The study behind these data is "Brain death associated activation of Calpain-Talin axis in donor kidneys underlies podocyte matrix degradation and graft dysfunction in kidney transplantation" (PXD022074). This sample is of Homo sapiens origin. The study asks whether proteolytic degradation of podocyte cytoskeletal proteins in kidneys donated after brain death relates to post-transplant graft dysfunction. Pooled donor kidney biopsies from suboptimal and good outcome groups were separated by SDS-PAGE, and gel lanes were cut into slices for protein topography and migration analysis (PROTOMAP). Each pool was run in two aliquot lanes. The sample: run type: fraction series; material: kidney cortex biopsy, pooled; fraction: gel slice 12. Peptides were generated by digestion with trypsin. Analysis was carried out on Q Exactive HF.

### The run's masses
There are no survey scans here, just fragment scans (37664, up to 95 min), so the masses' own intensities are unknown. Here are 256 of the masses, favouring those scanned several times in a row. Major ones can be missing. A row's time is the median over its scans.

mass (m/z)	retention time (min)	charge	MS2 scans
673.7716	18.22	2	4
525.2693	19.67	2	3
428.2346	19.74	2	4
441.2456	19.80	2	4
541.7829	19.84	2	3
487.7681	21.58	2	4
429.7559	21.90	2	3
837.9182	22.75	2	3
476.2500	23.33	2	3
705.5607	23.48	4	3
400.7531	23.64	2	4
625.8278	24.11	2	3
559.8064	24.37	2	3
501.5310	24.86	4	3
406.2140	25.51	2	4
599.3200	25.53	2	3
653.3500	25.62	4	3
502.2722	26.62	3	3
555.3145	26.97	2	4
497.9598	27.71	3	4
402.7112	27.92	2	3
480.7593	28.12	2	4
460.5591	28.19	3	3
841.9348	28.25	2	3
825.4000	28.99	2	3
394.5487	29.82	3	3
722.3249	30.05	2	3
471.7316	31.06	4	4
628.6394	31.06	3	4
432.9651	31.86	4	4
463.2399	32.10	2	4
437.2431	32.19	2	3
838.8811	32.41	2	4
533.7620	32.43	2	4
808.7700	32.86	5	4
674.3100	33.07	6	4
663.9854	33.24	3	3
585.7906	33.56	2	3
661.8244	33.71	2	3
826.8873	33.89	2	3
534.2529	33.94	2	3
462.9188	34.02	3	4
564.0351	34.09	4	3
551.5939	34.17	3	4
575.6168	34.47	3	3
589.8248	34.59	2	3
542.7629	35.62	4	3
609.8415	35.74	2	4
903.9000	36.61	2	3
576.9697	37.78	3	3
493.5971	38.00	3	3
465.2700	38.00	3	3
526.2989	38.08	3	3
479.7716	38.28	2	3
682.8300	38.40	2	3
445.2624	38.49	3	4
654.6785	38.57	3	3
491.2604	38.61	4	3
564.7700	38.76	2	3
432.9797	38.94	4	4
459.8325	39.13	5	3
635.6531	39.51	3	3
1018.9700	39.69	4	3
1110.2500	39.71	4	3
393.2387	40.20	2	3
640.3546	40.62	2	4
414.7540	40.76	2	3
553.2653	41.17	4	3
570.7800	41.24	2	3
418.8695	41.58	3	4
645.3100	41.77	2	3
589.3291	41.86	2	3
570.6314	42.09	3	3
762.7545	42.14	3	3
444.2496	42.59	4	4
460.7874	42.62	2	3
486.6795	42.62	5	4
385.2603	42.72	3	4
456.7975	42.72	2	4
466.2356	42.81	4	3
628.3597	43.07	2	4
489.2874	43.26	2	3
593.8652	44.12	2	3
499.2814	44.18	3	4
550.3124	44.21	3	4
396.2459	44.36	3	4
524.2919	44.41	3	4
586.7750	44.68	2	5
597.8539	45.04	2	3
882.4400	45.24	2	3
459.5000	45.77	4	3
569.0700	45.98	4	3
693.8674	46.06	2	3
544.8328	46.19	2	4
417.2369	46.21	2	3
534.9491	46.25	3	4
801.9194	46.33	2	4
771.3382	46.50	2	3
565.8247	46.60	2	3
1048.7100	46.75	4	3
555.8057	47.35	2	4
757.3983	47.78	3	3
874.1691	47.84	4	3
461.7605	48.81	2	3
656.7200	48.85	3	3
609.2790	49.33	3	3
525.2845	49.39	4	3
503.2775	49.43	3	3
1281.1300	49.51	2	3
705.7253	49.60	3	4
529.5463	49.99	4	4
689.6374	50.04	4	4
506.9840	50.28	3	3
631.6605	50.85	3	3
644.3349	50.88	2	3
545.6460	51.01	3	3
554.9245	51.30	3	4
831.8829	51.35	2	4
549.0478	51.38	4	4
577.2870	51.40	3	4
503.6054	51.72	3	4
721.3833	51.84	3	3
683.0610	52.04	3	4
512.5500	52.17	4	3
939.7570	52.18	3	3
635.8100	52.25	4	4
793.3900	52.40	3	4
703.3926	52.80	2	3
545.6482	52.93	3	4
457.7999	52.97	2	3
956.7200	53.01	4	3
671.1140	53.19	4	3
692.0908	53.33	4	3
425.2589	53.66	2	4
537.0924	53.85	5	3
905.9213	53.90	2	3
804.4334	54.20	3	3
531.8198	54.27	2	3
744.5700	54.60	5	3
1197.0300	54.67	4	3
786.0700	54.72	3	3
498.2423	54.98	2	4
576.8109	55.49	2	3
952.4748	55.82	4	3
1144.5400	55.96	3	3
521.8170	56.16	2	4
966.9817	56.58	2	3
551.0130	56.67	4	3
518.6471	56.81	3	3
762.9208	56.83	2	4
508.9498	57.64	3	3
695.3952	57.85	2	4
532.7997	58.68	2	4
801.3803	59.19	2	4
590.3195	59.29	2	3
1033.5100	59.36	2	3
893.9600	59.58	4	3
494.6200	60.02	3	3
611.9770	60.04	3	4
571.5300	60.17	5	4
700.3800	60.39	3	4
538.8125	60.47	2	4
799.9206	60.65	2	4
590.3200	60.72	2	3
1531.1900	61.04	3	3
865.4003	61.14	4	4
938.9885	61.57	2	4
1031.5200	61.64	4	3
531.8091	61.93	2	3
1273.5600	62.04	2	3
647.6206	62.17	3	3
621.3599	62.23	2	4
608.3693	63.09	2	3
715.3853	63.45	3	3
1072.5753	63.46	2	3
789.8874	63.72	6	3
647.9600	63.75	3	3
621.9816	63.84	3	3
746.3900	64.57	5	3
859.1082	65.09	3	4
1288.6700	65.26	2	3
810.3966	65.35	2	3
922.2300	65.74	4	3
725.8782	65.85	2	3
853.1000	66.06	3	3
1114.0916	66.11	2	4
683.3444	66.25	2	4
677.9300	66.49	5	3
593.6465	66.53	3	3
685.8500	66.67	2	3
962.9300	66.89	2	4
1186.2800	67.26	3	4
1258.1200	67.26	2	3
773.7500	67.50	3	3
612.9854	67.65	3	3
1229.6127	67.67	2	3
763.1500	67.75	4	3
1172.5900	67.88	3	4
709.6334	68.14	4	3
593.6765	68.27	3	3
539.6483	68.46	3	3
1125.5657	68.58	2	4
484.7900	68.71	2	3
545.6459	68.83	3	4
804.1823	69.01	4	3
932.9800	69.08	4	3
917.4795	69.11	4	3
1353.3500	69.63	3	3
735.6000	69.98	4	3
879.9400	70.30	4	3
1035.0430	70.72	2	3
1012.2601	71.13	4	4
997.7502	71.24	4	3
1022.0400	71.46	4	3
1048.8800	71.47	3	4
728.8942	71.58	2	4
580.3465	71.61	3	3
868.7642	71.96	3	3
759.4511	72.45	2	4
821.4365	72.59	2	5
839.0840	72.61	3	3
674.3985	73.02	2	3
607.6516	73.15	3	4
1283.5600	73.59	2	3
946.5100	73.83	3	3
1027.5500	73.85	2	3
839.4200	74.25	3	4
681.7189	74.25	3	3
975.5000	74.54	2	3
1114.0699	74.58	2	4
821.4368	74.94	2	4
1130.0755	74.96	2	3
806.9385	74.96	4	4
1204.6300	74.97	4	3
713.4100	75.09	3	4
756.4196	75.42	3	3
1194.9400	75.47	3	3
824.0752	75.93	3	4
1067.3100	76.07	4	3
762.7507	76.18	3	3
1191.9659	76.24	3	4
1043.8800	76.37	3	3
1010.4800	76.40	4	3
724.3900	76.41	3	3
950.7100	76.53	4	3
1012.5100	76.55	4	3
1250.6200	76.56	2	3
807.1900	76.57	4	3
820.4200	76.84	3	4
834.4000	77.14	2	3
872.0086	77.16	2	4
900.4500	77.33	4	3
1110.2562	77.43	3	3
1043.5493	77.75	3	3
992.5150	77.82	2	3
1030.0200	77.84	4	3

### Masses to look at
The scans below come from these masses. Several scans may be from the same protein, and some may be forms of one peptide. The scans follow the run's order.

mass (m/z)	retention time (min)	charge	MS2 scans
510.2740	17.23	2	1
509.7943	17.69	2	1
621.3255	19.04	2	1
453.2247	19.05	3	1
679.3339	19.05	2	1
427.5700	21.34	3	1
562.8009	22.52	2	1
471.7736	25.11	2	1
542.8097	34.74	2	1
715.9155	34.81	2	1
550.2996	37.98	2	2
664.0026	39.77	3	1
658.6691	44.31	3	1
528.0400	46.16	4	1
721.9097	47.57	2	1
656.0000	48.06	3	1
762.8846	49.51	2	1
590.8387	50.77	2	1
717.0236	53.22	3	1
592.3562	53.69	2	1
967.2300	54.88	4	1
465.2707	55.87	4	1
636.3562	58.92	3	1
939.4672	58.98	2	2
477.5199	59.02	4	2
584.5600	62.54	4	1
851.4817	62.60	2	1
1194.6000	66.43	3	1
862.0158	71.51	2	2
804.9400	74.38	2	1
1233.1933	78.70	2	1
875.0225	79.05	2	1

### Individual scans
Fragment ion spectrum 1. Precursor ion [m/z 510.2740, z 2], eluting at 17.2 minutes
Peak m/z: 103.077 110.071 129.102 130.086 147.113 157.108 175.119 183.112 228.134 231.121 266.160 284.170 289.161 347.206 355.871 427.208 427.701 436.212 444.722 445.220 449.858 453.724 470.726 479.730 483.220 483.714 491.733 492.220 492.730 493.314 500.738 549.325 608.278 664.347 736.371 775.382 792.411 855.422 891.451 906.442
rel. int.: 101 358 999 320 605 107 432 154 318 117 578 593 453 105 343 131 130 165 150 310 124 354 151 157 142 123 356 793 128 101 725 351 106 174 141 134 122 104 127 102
Matched peaks:
m/z 147.113: y1
m/z 284.170: y2
m/z 549.325: y4
m/z 664.347: y5
m/z 792.411: y6
m/z 906.442: y7
m/z 453.724: y7++
m/z 228.134: b2
m/z 608.278: b5
m/z 736.371: b6
m/z 129.102: y1-H2O
m/z 130.086: y1-NH3
m/z 266.160: y2-H2O
m/z 775.382: y6-NH3
m/z 444.722: y7-H2O++
m/z 445.220: y7-NH3++
m/z 855.422: b7-H2O
m/z 110.071: immonium H
ID: INQDHKHK
P(correct): 99%
Lower-ranked matches: none in contention
Source protein: Negative elongation factor C/D (NELFCD, Q8IXH7)

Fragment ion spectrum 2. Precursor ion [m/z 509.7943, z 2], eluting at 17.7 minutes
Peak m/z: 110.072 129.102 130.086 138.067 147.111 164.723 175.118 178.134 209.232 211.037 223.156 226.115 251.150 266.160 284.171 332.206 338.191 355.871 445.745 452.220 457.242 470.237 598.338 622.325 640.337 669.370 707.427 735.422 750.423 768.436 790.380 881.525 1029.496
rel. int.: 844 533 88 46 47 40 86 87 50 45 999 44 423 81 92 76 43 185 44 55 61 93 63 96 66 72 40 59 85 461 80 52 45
Matched peaks:
m/z 147.111: y1
m/z 284.171: y2
m/z 470.237: y4
m/z 598.338: y5
m/z 669.370: y6
m/z 768.436: y7
m/z 881.525: y8
m/z 251.150: b2
m/z 735.422: b7
m/z 129.102: y1-H2O
m/z 130.086: y1-NH3
m/z 266.160: y2-H2O
m/z 452.220: y4-H2O
m/z 750.423: y7-H2O
m/z 332.206: b3-H2O
m/z 223.156: a2
m/z 707.427: a7
m/z 110.072: immonium H
ID: HIVAKGEHK
P(correct): 99%
Lower-ranked matches: none in contention
Source protein: Serine/threonine-protein kinase OSR1 (OXSR1, O95747)

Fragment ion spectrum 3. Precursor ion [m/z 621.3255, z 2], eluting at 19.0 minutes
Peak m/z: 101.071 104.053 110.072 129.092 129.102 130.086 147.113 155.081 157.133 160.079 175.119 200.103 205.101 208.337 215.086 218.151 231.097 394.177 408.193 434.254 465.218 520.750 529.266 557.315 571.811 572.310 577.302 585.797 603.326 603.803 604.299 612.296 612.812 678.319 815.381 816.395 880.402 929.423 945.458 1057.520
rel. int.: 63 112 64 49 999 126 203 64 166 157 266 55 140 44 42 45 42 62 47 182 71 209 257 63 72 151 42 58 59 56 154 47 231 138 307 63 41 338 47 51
Matched peaks:
m/z 175.119: y1
m/z 434.254: y3
m/z 678.319: y5
m/z 815.381: y6
m/z 408.193: y6++
m/z 929.423: y7
m/z 465.218: y7++
m/z 1057.520: y8
m/z 529.266: y8++
m/z 585.797: y9++
m/z 520.750: y8-NH3++
m/z 577.302: y9-NH3++
m/z 157.133: a2
m/z 612.812: prec-NH3++
m/z 104.053: immonium M
m/z 110.072: immonium H
ID: ALKNHEDKMR
P(correct): 99%
Lower-ranked matches: none in contention
Source protein: EH domain-containing protein 3 (EHD3, Q9NZN3)

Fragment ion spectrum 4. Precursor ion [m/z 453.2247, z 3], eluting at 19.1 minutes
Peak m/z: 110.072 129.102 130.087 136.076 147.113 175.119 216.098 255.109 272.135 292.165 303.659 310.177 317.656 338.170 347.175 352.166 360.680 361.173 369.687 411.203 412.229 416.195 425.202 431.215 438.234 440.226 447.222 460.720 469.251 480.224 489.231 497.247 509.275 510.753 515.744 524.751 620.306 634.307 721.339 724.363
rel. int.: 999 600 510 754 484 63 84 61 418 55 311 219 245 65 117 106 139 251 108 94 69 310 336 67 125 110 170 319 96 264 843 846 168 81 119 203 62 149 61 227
Matched peaks:
m/z 147.113: y1
m/z 310.177: y2
m/z 438.234: y4
m/z 509.275: y5
m/z 724.363: y7
m/z 431.215: y8++
m/z 272.135: b2
m/z 440.226: b4
m/z 497.247: b5
m/z 634.307: b6
m/z 317.656: b6++
m/z 721.339: b7
m/z 361.173: b7++
m/z 425.202: b8++
m/z 460.720: b9++
m/z 489.231: b10++
m/z 524.751: b11++
m/z 129.102: y1-H2O
m/z 130.087: y1-NH3
m/z 292.165: y2-H2O
m/z 620.306: y6-NH3
m/z 255.109: b2-NH3
m/z 352.166: b3-NH3
m/z 480.224: b5-NH3
m/z 416.195: b8-H2O++
m/z 515.744: b11-H2O++
m/z 412.229: a4
m/z 469.251: a5
m/z 447.222: prec-H2O+++
m/z 216.098: int(SQ)
m/z 110.072: immonium H
m/z 136.076: immonium Y
ID: RDPAGHSQAGAYK
P(correct): 99%
Lower-ranked matches: none in contention
Source protein: a variant or close relative of D-glutamate cyclase, mitochondrial (DGLUCY, Q7Z3D6)

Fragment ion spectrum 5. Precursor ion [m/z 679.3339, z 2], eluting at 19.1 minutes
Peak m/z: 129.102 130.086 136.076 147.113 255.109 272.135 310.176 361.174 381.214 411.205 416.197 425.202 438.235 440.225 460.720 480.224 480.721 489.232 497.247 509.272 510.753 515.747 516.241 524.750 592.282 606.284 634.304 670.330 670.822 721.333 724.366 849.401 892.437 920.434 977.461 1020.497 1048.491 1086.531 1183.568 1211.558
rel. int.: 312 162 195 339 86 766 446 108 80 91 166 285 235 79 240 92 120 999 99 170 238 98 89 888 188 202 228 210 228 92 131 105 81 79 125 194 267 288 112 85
The same neutral mass as scan 4, at another charge and at about the same time. Recurring here: that scan's b9++, b10++, b11++, y1, y2, y4, y5 and y7.
Matched peaks:
m/z 147.113: y1
m/z 310.176: y2
m/z 381.214: y3
m/z 438.235: y4
m/z 509.272: y5
m/z 724.366: y7
m/z 1086.531: y11
m/z 272.135: b2
m/z 440.225: b4
m/z 497.247: b5
m/z 634.304: b6
m/z 721.333: b7
m/z 361.174: b7++
m/z 849.401: b8
m/z 425.202: b8++
m/z 920.434: b9
m/z 460.720: b9++
m/z 977.461: b10
m/z 489.232: b10++
m/z 1048.491: b11
m/z 524.750: b11++
m/z 1211.558: b12
m/z 606.284: b12++
m/z 129.102: y1-H2O
m/z 130.086: y1-NH3
m/z 592.282: y12-H2O++
m/z 255.109: b2-NH3
m/z 480.224: b5-NH3
m/z 416.197: b8-H2O++
m/z 480.721: b10-NH3++
m/z 515.747: b11-H2O++
m/z 516.241: b11-NH3++
m/z 892.437: a9
m/z 1020.497: a11
m/z 1183.568: a12
m/z 670.330: prec-H2O++
m/z 670.822: prec-NH3++
m/z 136.076: immonium Y
ID: RDPAGHSQAGAYK
P(correct): 99%
Lower-ranked matches: none in contention
Source protein: a variant or close relative of D-glutamate cyclase, mitochondrial (DGLUCY, Q7Z3D6)

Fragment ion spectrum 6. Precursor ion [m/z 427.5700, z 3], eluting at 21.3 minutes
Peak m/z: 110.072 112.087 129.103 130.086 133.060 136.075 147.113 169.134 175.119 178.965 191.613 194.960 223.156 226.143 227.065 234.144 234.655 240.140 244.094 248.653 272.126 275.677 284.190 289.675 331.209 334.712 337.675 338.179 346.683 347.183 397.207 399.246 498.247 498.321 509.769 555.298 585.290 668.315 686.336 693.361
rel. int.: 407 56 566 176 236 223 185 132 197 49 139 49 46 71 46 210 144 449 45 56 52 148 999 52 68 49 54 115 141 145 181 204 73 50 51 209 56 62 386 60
Matched peaks:
m/z 147.113: y1
m/z 234.144: y2
m/z 397.207: y3
m/z 585.290: y5
m/z 686.336: y6
m/z 399.246: b3
m/z 248.653: b4++
m/z 129.103: y1-H2O
m/z 130.086: y1-NH3
m/z 191.613: b3-NH3++
m/z 240.140: b4-NH3++
m/z 289.675: b5-NH3++
m/z 112.087: immonium R-NH3
m/z 136.075: immonium Y
ID: RKNPVTSTYSK
P(correct): 99%
Lower-ranked matches: none in contention
Source protein: 5'-AMP-activated protein kinase catalytic subunit alpha-1 (PRKAA1, Q13131)

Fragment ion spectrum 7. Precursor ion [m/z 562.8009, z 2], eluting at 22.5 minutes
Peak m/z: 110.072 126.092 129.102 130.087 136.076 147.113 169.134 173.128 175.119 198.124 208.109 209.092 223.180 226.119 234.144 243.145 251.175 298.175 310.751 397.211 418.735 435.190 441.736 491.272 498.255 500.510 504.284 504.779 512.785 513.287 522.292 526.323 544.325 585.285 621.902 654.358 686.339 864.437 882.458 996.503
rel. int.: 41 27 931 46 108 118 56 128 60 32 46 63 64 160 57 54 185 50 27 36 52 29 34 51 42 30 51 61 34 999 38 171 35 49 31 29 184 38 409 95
Relative to scan 6, this peptide measures about 156.10 Da lighter. Shared peaks include scan 6's y1, y2, y3, y5 and y6. Moved by the same mass: scan 6's b3 to 243.145 (b2 here).
Matched peaks:
m/z 147.113: y1
m/z 234.144: y2
m/z 397.211: y3
m/z 498.255: y4
m/z 585.285: y5
m/z 686.339: y6
m/z 882.458: y8
m/z 441.736: y8++
m/z 996.503: y9
m/z 243.145: b2
m/z 129.102: y1-H2O
m/z 130.087: y1-NH3
m/z 864.437: y8-H2O
m/z 226.119: b2-NH3
m/z 298.175: int(PVT)
m/z 136.076: immonium Y
ID: KNPVTSTYSK
P(correct): 99%
Lower-ranked matches: none in contention
Source protein: 5'-AMP-activated protein kinase catalytic subunit alpha-1 (PRKAA1, Q13131)

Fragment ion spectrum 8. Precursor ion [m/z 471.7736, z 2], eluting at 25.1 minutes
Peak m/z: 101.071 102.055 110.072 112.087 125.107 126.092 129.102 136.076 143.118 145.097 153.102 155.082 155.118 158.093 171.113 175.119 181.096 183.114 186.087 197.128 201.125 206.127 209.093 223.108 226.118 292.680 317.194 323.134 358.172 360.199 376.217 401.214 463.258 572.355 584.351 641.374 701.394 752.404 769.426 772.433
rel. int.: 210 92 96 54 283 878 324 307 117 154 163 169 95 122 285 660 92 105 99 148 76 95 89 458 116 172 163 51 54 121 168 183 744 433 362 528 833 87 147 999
Matched peaks:
m/z 175.119: y1
m/z 360.199: y3
m/z 572.355: y5
m/z 701.394: y6
m/z 772.433: y7
m/z 171.113: b1
m/z 158.093: y1-NH3
m/z 143.118: a1
m/z 463.258: prec-NH3++
m/z 186.087: int(NA)
m/z 102.055: immonium E
m/z 112.087: immonium R-NH3
ID: [Acetyl]-KAEVINAR
P(correct): 90%
Lower-ranked matches: none in contention
Source protein: Glutathione hydrolase 1 proenzyme (GGT1, P19440) (or a close relative)

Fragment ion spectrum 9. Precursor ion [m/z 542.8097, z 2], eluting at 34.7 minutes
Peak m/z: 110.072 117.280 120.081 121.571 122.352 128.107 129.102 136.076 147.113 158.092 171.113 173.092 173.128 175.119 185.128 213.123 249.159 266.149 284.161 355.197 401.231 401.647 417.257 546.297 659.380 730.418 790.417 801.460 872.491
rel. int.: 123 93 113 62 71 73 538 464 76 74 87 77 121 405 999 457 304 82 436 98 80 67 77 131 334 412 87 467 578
Matched peaks:
m/z 175.119: y1
m/z 417.257: y3
m/z 546.297: y4
m/z 659.380: y5
m/z 730.418: y6
m/z 801.460: y7
m/z 401.231: y7++
m/z 872.491: y8
m/z 213.123: b2
m/z 284.161: b3
m/z 355.197: b4
m/z 158.092: y1-NH3
m/z 266.149: b3-H2O
m/z 185.128: a2
ID: [Acetyl]-GLAAALENKR
P(correct): 80%
Lower-ranked matches: none in contention
Source protein: Glutathione hydrolase 1 proenzyme (GGT1, P19440), if the peptide is right

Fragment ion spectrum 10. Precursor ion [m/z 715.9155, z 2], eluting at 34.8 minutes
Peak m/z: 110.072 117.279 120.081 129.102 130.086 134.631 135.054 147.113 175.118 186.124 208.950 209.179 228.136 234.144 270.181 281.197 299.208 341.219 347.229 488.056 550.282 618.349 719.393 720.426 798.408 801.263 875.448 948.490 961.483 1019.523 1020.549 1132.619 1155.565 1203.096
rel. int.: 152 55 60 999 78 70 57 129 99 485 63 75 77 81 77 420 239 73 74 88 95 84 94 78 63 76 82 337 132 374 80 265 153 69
Matched peaks:
m/z 147.113: y1
m/z 234.144: y2
m/z 347.229: y3
m/z 618.349: y6
m/z 719.393: y7
m/z 948.490: y9
m/z 1019.523: y10
m/z 1132.619: y11
m/z 186.124: b2
m/z 299.208: b3
m/z 129.102: y1-H2O
m/z 130.086: y1-NH3
m/z 281.197: b3-H2O
ID: GKLLATQTAAELSK
P(correct): 99%
Lower-ranked matches: none in contention
Source protein: Isoform 2 of NADH dehydrogenase [ubiquinone] flavoprotein 3, mitochondrial (NDUFV3, P56181-2)

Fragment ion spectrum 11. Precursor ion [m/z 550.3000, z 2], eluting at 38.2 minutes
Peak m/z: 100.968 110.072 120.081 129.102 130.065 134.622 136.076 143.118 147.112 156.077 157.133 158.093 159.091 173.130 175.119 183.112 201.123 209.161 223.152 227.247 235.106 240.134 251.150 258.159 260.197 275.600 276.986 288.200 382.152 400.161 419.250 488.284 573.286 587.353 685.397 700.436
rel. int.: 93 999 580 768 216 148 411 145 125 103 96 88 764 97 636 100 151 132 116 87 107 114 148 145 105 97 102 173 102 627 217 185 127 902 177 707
Matched peaks:
m/z 175.119: y1
m/z 488.284: y4
m/z 587.353: y5
m/z 700.436: y6
m/z 419.250: y7++
m/z 400.161: b3
m/z 158.093: y1-NH3
m/z 382.152: b3-H2O
m/z 235.106: a2
m/z 251.150: int(HL)
m/z 110.072: immonium H
m/z 120.081: immonium F
ID: FDHLVAIER
P(correct): 99%
Lower-ranked matches: none in contention
Source protein: D-glutamate cyclase, mitochondrial (DGLUCY, Q7Z3D6)

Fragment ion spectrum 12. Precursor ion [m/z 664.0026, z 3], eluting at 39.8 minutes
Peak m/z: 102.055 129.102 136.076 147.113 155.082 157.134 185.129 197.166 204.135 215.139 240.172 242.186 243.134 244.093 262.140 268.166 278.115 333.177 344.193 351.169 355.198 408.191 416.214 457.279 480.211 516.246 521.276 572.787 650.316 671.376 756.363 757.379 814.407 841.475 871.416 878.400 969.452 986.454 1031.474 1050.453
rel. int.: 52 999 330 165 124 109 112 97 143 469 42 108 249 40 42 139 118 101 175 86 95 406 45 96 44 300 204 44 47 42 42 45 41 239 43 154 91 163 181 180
Matched peaks:
m/z 147.113: y1
m/z 204.135: y2
m/z 351.169: y3
m/z 408.191: y4
m/z 521.276: y5
m/z 650.316: y6
m/z 878.400: y9
m/z 1050.453: y11
m/z 242.186: b2
m/z 841.475: b9
m/z 129.102: y1-H2O
m/z 344.193: y4-CH4SO
m/z 457.279: y5-CH4SO
m/z 757.379: y8-CH4SO
m/z 814.407: y9-CH4SO
m/z 986.454: y11-CH4SO
m/z 268.166: int(IPG)
m/z 355.198: int(PGIS)
m/z 102.055: immonium E
ID: KIPGISSTGVGDGGNELGM[Oxidation]GK
P(correct): 99%
Lower-ranked matches: none in contention
Source protein: D-glutamate cyclase, mitochondrial (DGLUCY, Q7Z3D6)

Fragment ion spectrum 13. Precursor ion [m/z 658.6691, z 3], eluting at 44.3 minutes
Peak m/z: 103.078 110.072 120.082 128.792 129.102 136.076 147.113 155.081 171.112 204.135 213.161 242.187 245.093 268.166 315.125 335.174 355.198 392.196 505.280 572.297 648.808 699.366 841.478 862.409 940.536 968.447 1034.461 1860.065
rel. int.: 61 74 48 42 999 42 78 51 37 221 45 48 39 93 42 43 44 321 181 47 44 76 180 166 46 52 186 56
Against scan 12, this peptide measures about 16.00 Da lighter. The peaks in common include that scan's b2, b9, y1 and y2. Moved by the same mass: scan 12's y3 to 335.174, y4 to 392.196, y5 to 505.280, y9 to 862.409, y11 to 1034.461.
Matched peaks:
m/z 147.113: y1
m/z 204.135: y2
m/z 335.174: y3
m/z 392.196: y4
m/z 505.280: y5
m/z 862.409: y9
m/z 1034.461: y11
m/z 242.187: b2
m/z 841.478: b9
m/z 940.536: b10
m/z 129.102: y1-H2O
m/z 155.081: int(PG)
m/z 171.112: int(GI)
m/z 268.166: int(IPG)
m/z 355.198: int(PGIS)
ID: KIPGISSTGVGDGGNELGMGK
P(correct): 90%
Lower-ranked matches: none in contention
Source protein: D-glutamate cyclase, mitochondrial (DGLUCY, Q7Z3D6)

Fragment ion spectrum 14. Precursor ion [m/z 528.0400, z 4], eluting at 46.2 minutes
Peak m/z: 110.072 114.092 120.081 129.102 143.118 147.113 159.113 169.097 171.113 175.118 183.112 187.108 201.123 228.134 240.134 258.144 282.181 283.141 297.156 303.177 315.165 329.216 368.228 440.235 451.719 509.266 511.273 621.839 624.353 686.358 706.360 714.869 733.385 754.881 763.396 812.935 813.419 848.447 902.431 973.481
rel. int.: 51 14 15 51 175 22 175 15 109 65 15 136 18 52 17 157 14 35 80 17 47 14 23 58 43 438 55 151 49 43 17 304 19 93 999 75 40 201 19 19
Matched peaks:
m/z 175.118: y1
m/z 303.177: y2
m/z 440.235: y3
m/z 511.273: y4
m/z 624.353: y5
m/z 973.481: y8
m/z 621.839: y10++
m/z 686.358: y11++
m/z 714.869: y12++
m/z 763.396: y13++
m/z 509.266: y13+++
m/z 812.935: y14++
m/z 848.447: y15++
m/z 228.134: b3
m/z 315.165: b4
m/z 706.360: y12-NH3++
m/z 754.881: y13-NH3++
m/z 297.156: b4-H2O
m/z 143.118: int(GL-CO)
m/z 159.113: int(SV-CO)
m/z 169.097: int(SV-H2O)
m/z 171.113: int(GL)
m/z 183.112: int(LS-H2O)
m/z 187.108: int(SV)
m/z 201.123: int(LS)
m/z 240.134: int(GLS-H2O)
m/z 258.144: int(GLS)
m/z 110.072: immonium H
ID: GGLSVAVPGEIRGYELAHQR
P(correct): 90%
Lower-ranked matches: none in contention
Source protein: Glutathione hydrolase 1 proenzyme (GGT1, P19440) (or a close relative)

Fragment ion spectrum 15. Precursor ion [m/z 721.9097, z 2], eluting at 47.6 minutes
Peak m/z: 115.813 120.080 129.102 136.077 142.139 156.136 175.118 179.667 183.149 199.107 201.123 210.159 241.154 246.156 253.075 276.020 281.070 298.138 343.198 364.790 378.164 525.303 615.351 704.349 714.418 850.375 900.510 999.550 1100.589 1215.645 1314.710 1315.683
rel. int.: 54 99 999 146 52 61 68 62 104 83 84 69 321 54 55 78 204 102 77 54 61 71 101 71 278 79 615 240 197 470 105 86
Matched peaks:
m/z 175.118: y1
m/z 615.351: y6
m/z 714.418: y7
m/z 900.510: y8
m/z 1215.645: y11
m/z 1314.710: y12
m/z 343.198: b3
m/z 210.159: b2-H2O
m/z 525.303: b5-H2O
ID: KVDTVWVNVGGLR
P(correct): 99%
Lower-ranked matches: none in contention
Source protein: tRNA (guanine(6)-N(2))-methyltransferase THUMP3 (THUMPD3, Q9BV44)

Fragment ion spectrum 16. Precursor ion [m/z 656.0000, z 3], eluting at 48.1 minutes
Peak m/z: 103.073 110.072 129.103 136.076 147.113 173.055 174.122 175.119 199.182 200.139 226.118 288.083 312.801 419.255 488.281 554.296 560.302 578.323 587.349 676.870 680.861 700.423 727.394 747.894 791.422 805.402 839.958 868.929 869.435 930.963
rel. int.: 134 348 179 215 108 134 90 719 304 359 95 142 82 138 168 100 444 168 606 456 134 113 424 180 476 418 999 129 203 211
Relative to scan 11, this peptide measures about 866.39 Da heavier. Shared peaks include that scan's y1, y4, y5, y6 and y7++.
Matched peaks:
m/z 175.119: y1
m/z 488.281: y4
m/z 587.349: y5
m/z 700.423: y6
m/z 419.255: y7++
m/z 676.870: y11++
m/z 727.394: y12++
m/z 791.422: y13++
m/z 839.958: y14++
m/z 560.302: y14+++
m/z 173.055: b2
m/z 288.083: b3
m/z 226.118: int(PQ)
m/z 110.072: immonium H
ID: N[Deamidated]GDPQTPRFDHLVAIER
P(correct): 90%
Lower-ranked matches: none in contention
Source protein: D-glutamate cyclase, mitochondrial (DGLUCY, Q7Z3D6)

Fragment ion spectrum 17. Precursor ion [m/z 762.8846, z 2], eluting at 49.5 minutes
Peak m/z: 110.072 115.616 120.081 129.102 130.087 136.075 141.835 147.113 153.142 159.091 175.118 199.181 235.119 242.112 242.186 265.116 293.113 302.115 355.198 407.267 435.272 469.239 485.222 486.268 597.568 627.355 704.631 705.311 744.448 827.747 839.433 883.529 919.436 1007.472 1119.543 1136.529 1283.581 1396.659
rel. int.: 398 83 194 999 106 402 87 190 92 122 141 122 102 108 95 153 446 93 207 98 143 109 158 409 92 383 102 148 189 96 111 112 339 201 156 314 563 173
Matched peaks:
m/z 175.118: y1
m/z 435.272: y3
m/z 1007.472: y8
m/z 1136.529: y9
m/z 1283.581: y10
m/z 1396.659: y11
m/z 242.186: b2
m/z 120.081: immonium F
ID: KLFEAEEQDLFR
P(correct): 90%
Lower-ranked matches: none in contention
Source protein: EH domain-containing protein 3 (EHD3, Q9NZN3)

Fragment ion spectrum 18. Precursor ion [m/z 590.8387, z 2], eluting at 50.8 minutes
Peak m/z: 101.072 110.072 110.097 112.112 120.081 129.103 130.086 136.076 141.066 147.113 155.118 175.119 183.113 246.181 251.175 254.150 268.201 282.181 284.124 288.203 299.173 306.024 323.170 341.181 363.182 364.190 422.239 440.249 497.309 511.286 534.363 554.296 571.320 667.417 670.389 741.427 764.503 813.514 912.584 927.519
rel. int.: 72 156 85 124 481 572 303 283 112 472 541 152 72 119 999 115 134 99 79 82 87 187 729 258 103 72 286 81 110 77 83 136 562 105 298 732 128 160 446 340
Matched peaks:
m/z 175.119: y1
m/z 288.203: y2
m/z 571.320: y5
m/z 670.389: y6
m/z 741.427: y7
m/z 927.519: y9
m/z 141.066: b2
m/z 254.150: b3
m/z 341.181: b4
m/z 440.249: b5
m/z 511.286: b6
m/z 554.296: y5-NH3
m/z 323.170: b4-H2O
m/z 422.239: b5-H2O
m/z 284.124: int(PGE)
ID: [Delta:H(2)C(2)]-GGLSVAVPGEIR
P(correct): 85%
Lower-ranked matches: none in contention
Source protein: Glutathione hydrolase 1 proenzyme (GGT1, P19440) (or a close relative)

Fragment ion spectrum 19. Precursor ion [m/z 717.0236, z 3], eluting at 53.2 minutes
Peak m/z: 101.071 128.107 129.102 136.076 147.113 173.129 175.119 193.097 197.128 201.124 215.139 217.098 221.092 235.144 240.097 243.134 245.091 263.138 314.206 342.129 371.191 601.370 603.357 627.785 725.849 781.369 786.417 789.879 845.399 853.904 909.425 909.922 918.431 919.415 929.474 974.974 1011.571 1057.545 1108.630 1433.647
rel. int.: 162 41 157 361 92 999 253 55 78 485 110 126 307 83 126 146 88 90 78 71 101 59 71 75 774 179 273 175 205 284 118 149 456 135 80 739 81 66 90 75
Matched peaks:
m/z 175.119: y1
m/z 627.785: y9++
m/z 725.849: y11++
m/z 789.879: y12++
m/z 853.904: y13++
m/z 918.431: y14++
m/z 974.974: y15++
m/z 201.124: b2
m/z 314.206: b3
m/z 1433.647: y11-NH3
m/z 781.369: y12-NH3++
m/z 845.399: y13-NH3++
m/z 909.425: y14-H2O++
m/z 909.922: y14-NH3++
m/z 173.129: a2
m/z 197.128: int(PV)
m/z 215.139: int(IE-CO)
m/z 243.134: int(IE)
m/z 371.191: int(IEQ)
m/z 101.071: immonium Q
ID: TVIEQQPVLC[Carbamidomethyl]EVFC[Carbamidomethyl]RDR
P(correct): 90%
Lower-ranked matches: none in contention
Source protein: Glutathione hydrolase 1 proenzyme (GGT1, P19440) (or a close relative)

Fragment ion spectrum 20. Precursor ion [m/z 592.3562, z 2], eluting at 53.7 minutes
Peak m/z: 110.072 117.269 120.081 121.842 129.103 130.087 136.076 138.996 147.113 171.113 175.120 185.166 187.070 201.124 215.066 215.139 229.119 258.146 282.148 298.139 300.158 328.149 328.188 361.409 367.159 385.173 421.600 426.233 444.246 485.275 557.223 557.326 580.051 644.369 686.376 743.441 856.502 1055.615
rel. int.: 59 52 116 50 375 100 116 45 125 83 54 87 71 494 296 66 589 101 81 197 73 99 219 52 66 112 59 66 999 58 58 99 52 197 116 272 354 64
Matched peaks:
m/z 147.113: y1
m/z 644.369: y6
m/z 743.441: y7
m/z 229.119: b2
m/z 328.188: b3
m/z 129.103: y1-H2O
m/z 130.087: y1-NH3
m/z 258.146: y2-NH3
m/z 485.275: y4-NH3
m/z 201.124: a2
ID: DLVIVAANLQK
P(correct): 95%
Lower-ranked matches: none in contention
Source protein: Serine/threonine-protein kinase OSR1 (OXSR1, O95747)

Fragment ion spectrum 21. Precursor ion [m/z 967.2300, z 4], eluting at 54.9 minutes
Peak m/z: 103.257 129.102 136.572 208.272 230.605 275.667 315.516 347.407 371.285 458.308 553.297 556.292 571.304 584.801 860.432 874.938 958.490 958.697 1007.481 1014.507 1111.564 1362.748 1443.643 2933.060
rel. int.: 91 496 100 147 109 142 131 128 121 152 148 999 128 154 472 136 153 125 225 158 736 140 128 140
Matched peaks: nothing assigned
ID: unassigned

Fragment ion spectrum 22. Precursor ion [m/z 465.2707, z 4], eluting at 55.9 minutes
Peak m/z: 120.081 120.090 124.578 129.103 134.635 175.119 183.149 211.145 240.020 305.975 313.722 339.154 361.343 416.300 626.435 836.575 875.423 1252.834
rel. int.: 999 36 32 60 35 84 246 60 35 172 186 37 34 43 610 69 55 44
Matched peaks:
m/z 175.119: y1
m/z 416.300: y3
m/z 626.435: y5
m/z 313.722: y5++
m/z 836.575: y7
m/z 875.423: b8
m/z 183.149: int(PL-CO)
m/z 211.145: int(PL)
m/z 120.081: immonium F
ID: FNDKLAEGFPLPLLKR
P(correct): 90%
Lower-ranked matches: none in contention
Source protein: Lipopolysaccharide-binding protein (LBP, P18428)

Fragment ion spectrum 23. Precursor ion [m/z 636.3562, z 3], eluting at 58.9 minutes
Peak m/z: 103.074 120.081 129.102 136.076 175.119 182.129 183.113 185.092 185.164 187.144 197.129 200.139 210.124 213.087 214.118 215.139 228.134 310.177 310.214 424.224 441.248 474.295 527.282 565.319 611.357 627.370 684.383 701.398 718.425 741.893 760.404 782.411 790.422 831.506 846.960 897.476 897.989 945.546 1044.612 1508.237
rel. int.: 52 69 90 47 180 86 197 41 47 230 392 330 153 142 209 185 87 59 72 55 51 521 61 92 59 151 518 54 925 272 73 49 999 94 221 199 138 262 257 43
Matched peaks:
m/z 175.119: y1
m/z 565.319: y5
m/z 474.295: y8++
m/z 684.383: y12++
m/z 741.893: y13++
m/z 790.422: y14++
m/z 527.282: y14+++
m/z 846.960: y15++
m/z 897.476: y16++
m/z 215.139: b2
m/z 1044.612: y9-H2O
m/z 197.129: b2-H2O
m/z 310.214: b3-H2O
m/z 187.144: a2
m/z 185.092: int(PD-CO)
m/z 213.087: int(PD)
m/z 120.081: immonium F
ID: ITLPDFTGDLRIPHVGR
P(correct): 99%
Lower-ranked matches: none in contention
Source protein: Lipopolysaccharide-binding protein (LBP, P18428)

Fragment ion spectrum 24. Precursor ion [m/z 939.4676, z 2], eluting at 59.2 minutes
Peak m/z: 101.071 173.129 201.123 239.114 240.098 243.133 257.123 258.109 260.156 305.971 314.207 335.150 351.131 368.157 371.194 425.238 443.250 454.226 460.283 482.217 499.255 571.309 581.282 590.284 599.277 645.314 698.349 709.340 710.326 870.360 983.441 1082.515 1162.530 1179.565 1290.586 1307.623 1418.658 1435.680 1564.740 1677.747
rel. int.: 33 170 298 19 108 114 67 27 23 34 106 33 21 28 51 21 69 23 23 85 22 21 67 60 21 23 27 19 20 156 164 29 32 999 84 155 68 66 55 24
Against scan 19, this peptide measures about 271.13 Da lighter. Recurring here: scan 19's b2 and b3. Moved by the same mass, divided by the ion's charge: that scan's y11++ to 590.284 (y9++ here).
Matched peaks:
m/z 335.150: y2
m/z 482.217: y3
m/z 581.282: y4
m/z 710.326: y5
m/z 870.360: y6
m/z 983.441: y7
m/z 1082.515: y8
m/z 1179.565: y9
m/z 590.284: y9++
m/z 1307.623: y10
m/z 1435.680: y11
m/z 201.123: b2
m/z 314.207: b3
m/z 443.250: b4
m/z 571.309: b5
m/z 1162.530: y9-NH3
m/z 1290.586: y10-NH3
m/z 645.314: y10-H2O++
m/z 1418.658: y11-NH3
m/z 709.340: y11-H2O++
m/z 425.238: b4-H2O
m/z 173.129: a2
m/z 240.098: int(EQ-H2O)
m/z 243.133: int(IE)
m/z 257.123: int(QQ)
m/z 258.109: int(EQ)
m/z 371.194: int(IEQ)
m/z 499.255: int(IEQQ)
m/z 101.071: immonium Q
ID: TVIEQQPVLC[Carbamidomethyl]EVFC[Carbamidomethyl]R
P(correct): 99%
Lower-ranked matches: none in contention
Source protein: Glutathione hydrolase 1 proenzyme (GGT1, P19440) (or a close relative)

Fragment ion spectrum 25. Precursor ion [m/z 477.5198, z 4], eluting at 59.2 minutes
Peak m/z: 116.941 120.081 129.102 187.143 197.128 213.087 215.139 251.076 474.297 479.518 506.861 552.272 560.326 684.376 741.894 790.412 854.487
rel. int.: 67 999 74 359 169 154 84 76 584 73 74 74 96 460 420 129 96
Same neutral mass as scan 23, in a different charge state and at about the same time. Shared peaks include scan 23's b2, y8++, y12++, y13++ and y14++.
Matched peaks:
m/z 474.297: y8++
m/z 560.326: y10++
m/z 684.376: y12++
m/z 741.894: y13++
m/z 790.412: y14++
m/z 215.139: b2
m/z 197.128: b2-H2O
m/z 187.143: a2
m/z 213.087: int(PD)
m/z 120.081: immonium F
ID: ITLPDFTGDLRIPHVGR
P(correct): 90%
Lower-ranked matches: none in contention
Source protein: Lipopolysaccharide-binding protein (LBP, P18428)

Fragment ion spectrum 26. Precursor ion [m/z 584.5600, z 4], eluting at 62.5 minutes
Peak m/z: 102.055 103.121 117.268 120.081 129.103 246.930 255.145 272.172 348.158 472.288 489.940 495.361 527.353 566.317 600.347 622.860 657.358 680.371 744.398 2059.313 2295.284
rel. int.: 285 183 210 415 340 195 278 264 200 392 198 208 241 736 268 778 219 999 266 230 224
Matched peaks:
m/z 272.172: y2
m/z 472.288: y4
m/z 600.347: y5
m/z 566.317: y9++
m/z 622.860: y10++
m/z 680.371: y11++
m/z 744.398: y12++
m/z 255.145: y2-NH3
m/z 348.158: int(FEA)
m/z 102.055: immonium E
m/z 120.081: immonium F
ID: KLFEAEEQDLFRDIQSLPR as its M+1 isotope
P(correct): 90%
Lower-ranked matches: none in contention
Source protein: EH domain-containing protein 3 (EHD3, Q9NZN3)

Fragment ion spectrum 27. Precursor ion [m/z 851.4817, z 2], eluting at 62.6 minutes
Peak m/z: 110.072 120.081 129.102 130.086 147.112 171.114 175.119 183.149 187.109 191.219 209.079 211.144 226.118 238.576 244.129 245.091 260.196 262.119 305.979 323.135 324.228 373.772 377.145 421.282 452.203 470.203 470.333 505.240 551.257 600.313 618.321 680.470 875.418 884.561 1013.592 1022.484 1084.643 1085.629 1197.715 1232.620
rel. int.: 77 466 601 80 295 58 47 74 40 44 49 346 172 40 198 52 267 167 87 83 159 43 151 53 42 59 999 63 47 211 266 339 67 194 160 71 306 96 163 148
Compared with scan 22, this peptide measures about 156.10 Da lighter. Shared peaks include scan 22's b8. Shifted by that mass: that scan's y3 to 260.196 (y2 here), y5 to 470.333 (y4 here), y7 to 680.470 (y6 here).
Matched peaks:
m/z 147.112: y1
m/z 260.196: y2
m/z 470.333: y4
m/z 680.470: y6
m/z 884.561: y8
m/z 1013.592: y9
m/z 1084.643: y10
m/z 1197.715: y11
m/z 262.119: b2
m/z 377.145: b3
m/z 505.240: b4
m/z 618.321: b5
m/z 875.418: b8
m/z 1022.484: b9
m/z 1232.620: b11
m/z 129.102: y1-H2O
m/z 130.086: y1-NH3
m/z 245.091: b2-NH3
m/z 600.313: b5-H2O
m/z 183.149: int(PL-CO)
m/z 211.144: int(PL)
m/z 244.129: int(DK)
m/z 324.228: int(LPL)
m/z 421.282: int(PLPL)
m/z 120.081: immonium F
ID: FNDKLAEGFPLPLLK
P(correct): 99%
Lower-ranked matches: none in contention
Source protein: Lipopolysaccharide-binding protein (LBP, P18428)

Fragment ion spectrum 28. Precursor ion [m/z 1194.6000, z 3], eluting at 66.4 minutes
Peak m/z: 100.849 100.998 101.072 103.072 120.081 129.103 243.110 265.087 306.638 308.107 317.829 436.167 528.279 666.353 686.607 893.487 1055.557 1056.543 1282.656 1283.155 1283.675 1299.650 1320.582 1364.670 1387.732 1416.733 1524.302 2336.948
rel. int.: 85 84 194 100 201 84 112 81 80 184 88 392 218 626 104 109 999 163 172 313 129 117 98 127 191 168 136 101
Matched peaks:
m/z 1055.557: y10
m/z 528.279: y10++
m/z 1299.650: y12
m/z 1282.656: y23++
m/z 1387.732: y25++
m/z 1524.302: y28++
m/z 308.107: b2
m/z 436.167: b3
m/z 101.072: immonium Q
m/z 120.081: immonium F
m/z 1283.155: y23++ isotope
ID: FC[Carbamidomethyl]QVN[Deamidated]TGPLPLLGQSEPEKWMLPPQGAISETR
P(correct): 20%
Lower-ranked matches: FC[Carbamidomethyl]QVNTGPLPLLGQ[Deamidated]SEPEKWMLPPQGAISETR (20%); FC[Carbamidomethyl]QVNTGPLPLLGQSEPEKWMLPPQGAISETR as its M+1 isotope (10%)
Source protein: D-glutamate cyclase, mitochondrial (DGLUCY, Q7Z3D6), if the peptide is right

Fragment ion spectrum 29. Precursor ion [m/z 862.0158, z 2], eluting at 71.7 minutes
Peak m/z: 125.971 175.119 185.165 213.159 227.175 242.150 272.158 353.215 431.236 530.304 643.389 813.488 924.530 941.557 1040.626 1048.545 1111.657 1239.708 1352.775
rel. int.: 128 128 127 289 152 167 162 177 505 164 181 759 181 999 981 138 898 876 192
Matched peaks:
m/z 175.119: y1
m/z 431.236: y4
m/z 530.304: y5
m/z 643.389: y6
m/z 813.488: y8
m/z 941.557: y9
m/z 1040.626: y10
m/z 1111.657: y11
m/z 1239.708: y12
m/z 213.159: b2
m/z 924.530: y9-NH3
m/z 353.215: b4-H2O
m/z 185.165: a2
m/z 227.175: int(LL)
m/z 242.150: int(LQ)
m/z 272.158: int(LSA)
ID: VLSALQAVQGLLVAQGR
P(correct): 99%
Lower-ranked matches: none in contention
Source protein: Angiotensinogen (AGT, P01019)

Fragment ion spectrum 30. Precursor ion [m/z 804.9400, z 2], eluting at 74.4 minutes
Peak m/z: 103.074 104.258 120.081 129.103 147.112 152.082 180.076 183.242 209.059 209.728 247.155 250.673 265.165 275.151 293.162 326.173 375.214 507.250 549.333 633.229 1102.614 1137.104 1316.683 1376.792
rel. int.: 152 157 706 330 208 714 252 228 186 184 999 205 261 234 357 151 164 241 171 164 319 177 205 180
Matched peaks:
m/z 147.112: y1
m/z 549.333: y5
m/z 1102.614: y10
m/z 180.076: b1
m/z 293.162: b2
m/z 507.250: b4
m/z 129.103: y1-H2O
m/z 275.151: b2-H2O
m/z 152.082: a1
m/z 265.165: a2
m/z 120.081: immonium F
ID: [Acetyl]-HLVDPIDDLFLAAK
P(correct): 35%
Lower-ranked matches: none in contention
Source protein: D-glutamate cyclase, mitochondrial (DGLUCY, Q7Z3D6), if the peptide is right

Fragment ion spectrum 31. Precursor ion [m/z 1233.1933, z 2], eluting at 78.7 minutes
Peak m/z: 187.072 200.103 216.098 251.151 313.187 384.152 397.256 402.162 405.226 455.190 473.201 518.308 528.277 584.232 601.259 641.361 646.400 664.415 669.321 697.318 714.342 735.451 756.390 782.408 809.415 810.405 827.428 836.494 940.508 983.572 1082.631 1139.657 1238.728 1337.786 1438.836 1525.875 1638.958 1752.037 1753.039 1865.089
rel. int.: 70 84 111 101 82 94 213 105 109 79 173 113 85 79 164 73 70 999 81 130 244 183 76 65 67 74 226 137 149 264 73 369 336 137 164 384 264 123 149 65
Matched peaks:
m/z 397.256: y3
m/z 664.415: y6
m/z 735.451: y7
m/z 836.494: y8
m/z 983.572: y9
m/z 1082.631: y10
m/z 1139.657: y11
m/z 1238.728: y12
m/z 1337.786: y13
m/z 1438.836: y14
m/z 1525.875: y15
m/z 1638.958: y16
m/z 1752.037: y17
m/z 187.072: b2
m/z 402.162: b4
m/z 473.201: b5
m/z 601.259: b6
m/z 714.342: b7
m/z 827.428: b8
m/z 940.508: b9
m/z 384.152: b4-H2O
m/z 455.190: b5-H2O
m/z 584.232: b6-NH3
m/z 697.318: b7-NH3
m/z 809.415: b8-H2O
m/z 810.405: b8-NH3
m/z 200.103: int(QA)
m/z 216.098: int(SQ)
m/z 251.151: int(LH)
m/z 313.187: int(AQL)
m/z 405.226: int(PGLH)
m/z 518.308: int(PGLHL)
m/z 1753.039: y17 isotope
ID: ADSQAQLLLSTVVGVFTAPGLHLK
P(correct): 99%
Lower-ranked matches: none in contention
Source protein: Angiotensinogen (AGT, P01019)

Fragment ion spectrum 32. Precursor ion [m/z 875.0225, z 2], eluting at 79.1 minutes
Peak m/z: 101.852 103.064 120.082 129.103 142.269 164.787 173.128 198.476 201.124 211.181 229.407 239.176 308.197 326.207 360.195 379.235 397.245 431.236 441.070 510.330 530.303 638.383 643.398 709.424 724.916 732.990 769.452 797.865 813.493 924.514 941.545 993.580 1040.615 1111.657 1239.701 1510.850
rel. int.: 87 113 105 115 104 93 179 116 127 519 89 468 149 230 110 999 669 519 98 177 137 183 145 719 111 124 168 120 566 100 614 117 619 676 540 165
Compared with scan 29, the neutral mass is about 26.01 Da heavier. Shared peaks include that scan's y4, y5, y6, y8, y9, y10, y11 and y12. Shifted by that mass: that scan's b2 to 239.176.
Matched peaks:
m/z 360.195: y3
m/z 431.236: y4
m/z 530.303: y5
m/z 643.398: y6
m/z 813.493: y8
m/z 941.545: y9
m/z 1040.615: y10
m/z 1111.657: y11
m/z 1239.701: y12
m/z 1510.850: y15
m/z 239.176: b2
m/z 326.207: b3
m/z 397.245: b4
m/z 510.330: b5
m/z 638.383: b6
m/z 709.424: b7
m/z 993.580: b10
m/z 924.514: y9-NH3
m/z 308.197: b3-H2O
m/z 379.235: b4-H2O
m/z 211.181: a2
m/z 173.128: int(LS-CO)
m/z 201.124: int(LS)
ID: [Delta:H(2)C(2)]-VLSALQAVQGLLVAQGR
P(correct): 85%
Lower-ranked matches: none in contention
Source protein: Angiotensinogen (AGT, P01019)

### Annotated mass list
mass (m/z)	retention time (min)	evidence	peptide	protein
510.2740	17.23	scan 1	INQDHKHK	NELFCD
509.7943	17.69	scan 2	HIVAKGEHK	OXSR1
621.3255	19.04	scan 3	ALKNHEDKMR	EHD3
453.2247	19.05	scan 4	RDPAGHSQAGAYK	a variant or close relative of DGLUCY
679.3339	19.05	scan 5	RDPAGHSQAGAYK	a variant or close relative of DGLUCY
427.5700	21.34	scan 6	RKNPVTSTYSK	PRKAA1
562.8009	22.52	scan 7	KNPVTSTYSK	PRKAA1
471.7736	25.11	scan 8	[Acetyl]-KAEVINAR	GGT1 (or a close relative)
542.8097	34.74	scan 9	[Acetyl]-GLAAALENKR (uncertain)	GGT1, if the peptide is right
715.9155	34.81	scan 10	GKLLATQTAAELSK	NDUFV3
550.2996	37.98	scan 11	FDHLVAIER	DGLUCY
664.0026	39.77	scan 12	KIPGISSTGVGDGGNELGM[Oxidation]GK	DGLUCY
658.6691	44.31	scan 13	KIPGISSTGVGDGGNELGMGK	DGLUCY
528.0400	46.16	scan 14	GGLSVAVPGEIRGYELAHQR	GGT1 (or a close relative)
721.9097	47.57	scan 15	KVDTVWVNVGGLR	THUMPD3
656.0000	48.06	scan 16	N[Deamidated]GDPQTPRFDHLVAIER	DGLUCY
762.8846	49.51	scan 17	KLFEAEEQDLFR	EHD3
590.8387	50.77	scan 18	[Delta:H(2)C(2)]-GGLSVAVPGEIR	GGT1 (or a close relative)
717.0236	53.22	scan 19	TVIEQQPVLC[Carbamidomethyl]EVFC[Carbamidomethyl]RDR	GGT1 (or a close relative)
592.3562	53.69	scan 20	DLVIVAANLQK	OXSR1
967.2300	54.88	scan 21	not assigned	-
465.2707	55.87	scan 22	FNDKLAEGFPLPLLKR	LBP
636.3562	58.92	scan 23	ITLPDFTGDLRIPHVGR	LBP
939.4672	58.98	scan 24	TVIEQQPVLC[Carbamidomethyl]EVFC[Carbamidomethyl]R	GGT1 (or a close relative)
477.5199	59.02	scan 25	ITLPDFTGDLRIPHVGR	LBP
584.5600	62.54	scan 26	KLFEAEEQDLFRDIQSLPR as its M+1 isotope	EHD3
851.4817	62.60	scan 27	FNDKLAEGFPLPLLK	LBP
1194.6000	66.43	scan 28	FC[Carbamidomethyl]QVN[Deamidated]TGPLPLLGQSEPEKWMLPPQGAISETR (only a guess)	DGLUCY, if the peptide is right
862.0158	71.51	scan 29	VLSALQAVQGLLVAQGR	AGT
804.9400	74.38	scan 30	[Acetyl]-HLVDPIDDLFLAAK (only a guess)	DGLUCY, if the peptide is right
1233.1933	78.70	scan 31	ADSQAQLLLSTVVGVFTAPGLHLK	AGT
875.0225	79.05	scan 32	[Delta:H(2)C(2)]-VLSALQAVQGLLVAQGR	AGT

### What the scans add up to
- Scans 2 and 20: 2 peptides of Serine/threonine-protein kinase OSR1 (OXSR1, O95747). These scans cover residues 106-114 and 478-488 of its 527 residues.
- Scans 3, 17 and 26: 3 peptides of EH domain-containing protein 3 (EHD3, Q9NZN3). These scans cover residues 206-215 and 269-287 of its 535 residues.
- Scans 4, 5, 11, 12, 13 and 16: 4 peptides of D-glutamate cyclase, mitochondrial (DGLUCY, Q7Z3D6) or of its close relatives. Scans 28 and 30 may belong here too.
- Scans 6 and 7: 2 peptides of 5'-AMP-activated protein kinase catalytic subunit alpha-1 (PRKAA1, Q13131). These scans cover residues 447-457 of its 559 residues.
- Scans 8, 14, 18, 19 and 24: 5 peptides of Glutathione hydrolase 1 proenzyme (GGT1, P19440). These scans cover residues 100-107, 128-147 and 183-199 of its 569 residues. Each could also come from a close relative. Scan 9 may belong here too.
- Scans 22, 23, 25 and 27: 3 peptides of Lipopolysaccharide-binding protein (LBP, P18428). These scans cover residues 57-73 and 440-455 of its 481 residues.
- Scans 29, 31 and 32: 2 peptides of Angiotensinogen (AGT, P01019). These scans cover residues 171-211 of its 476 residues.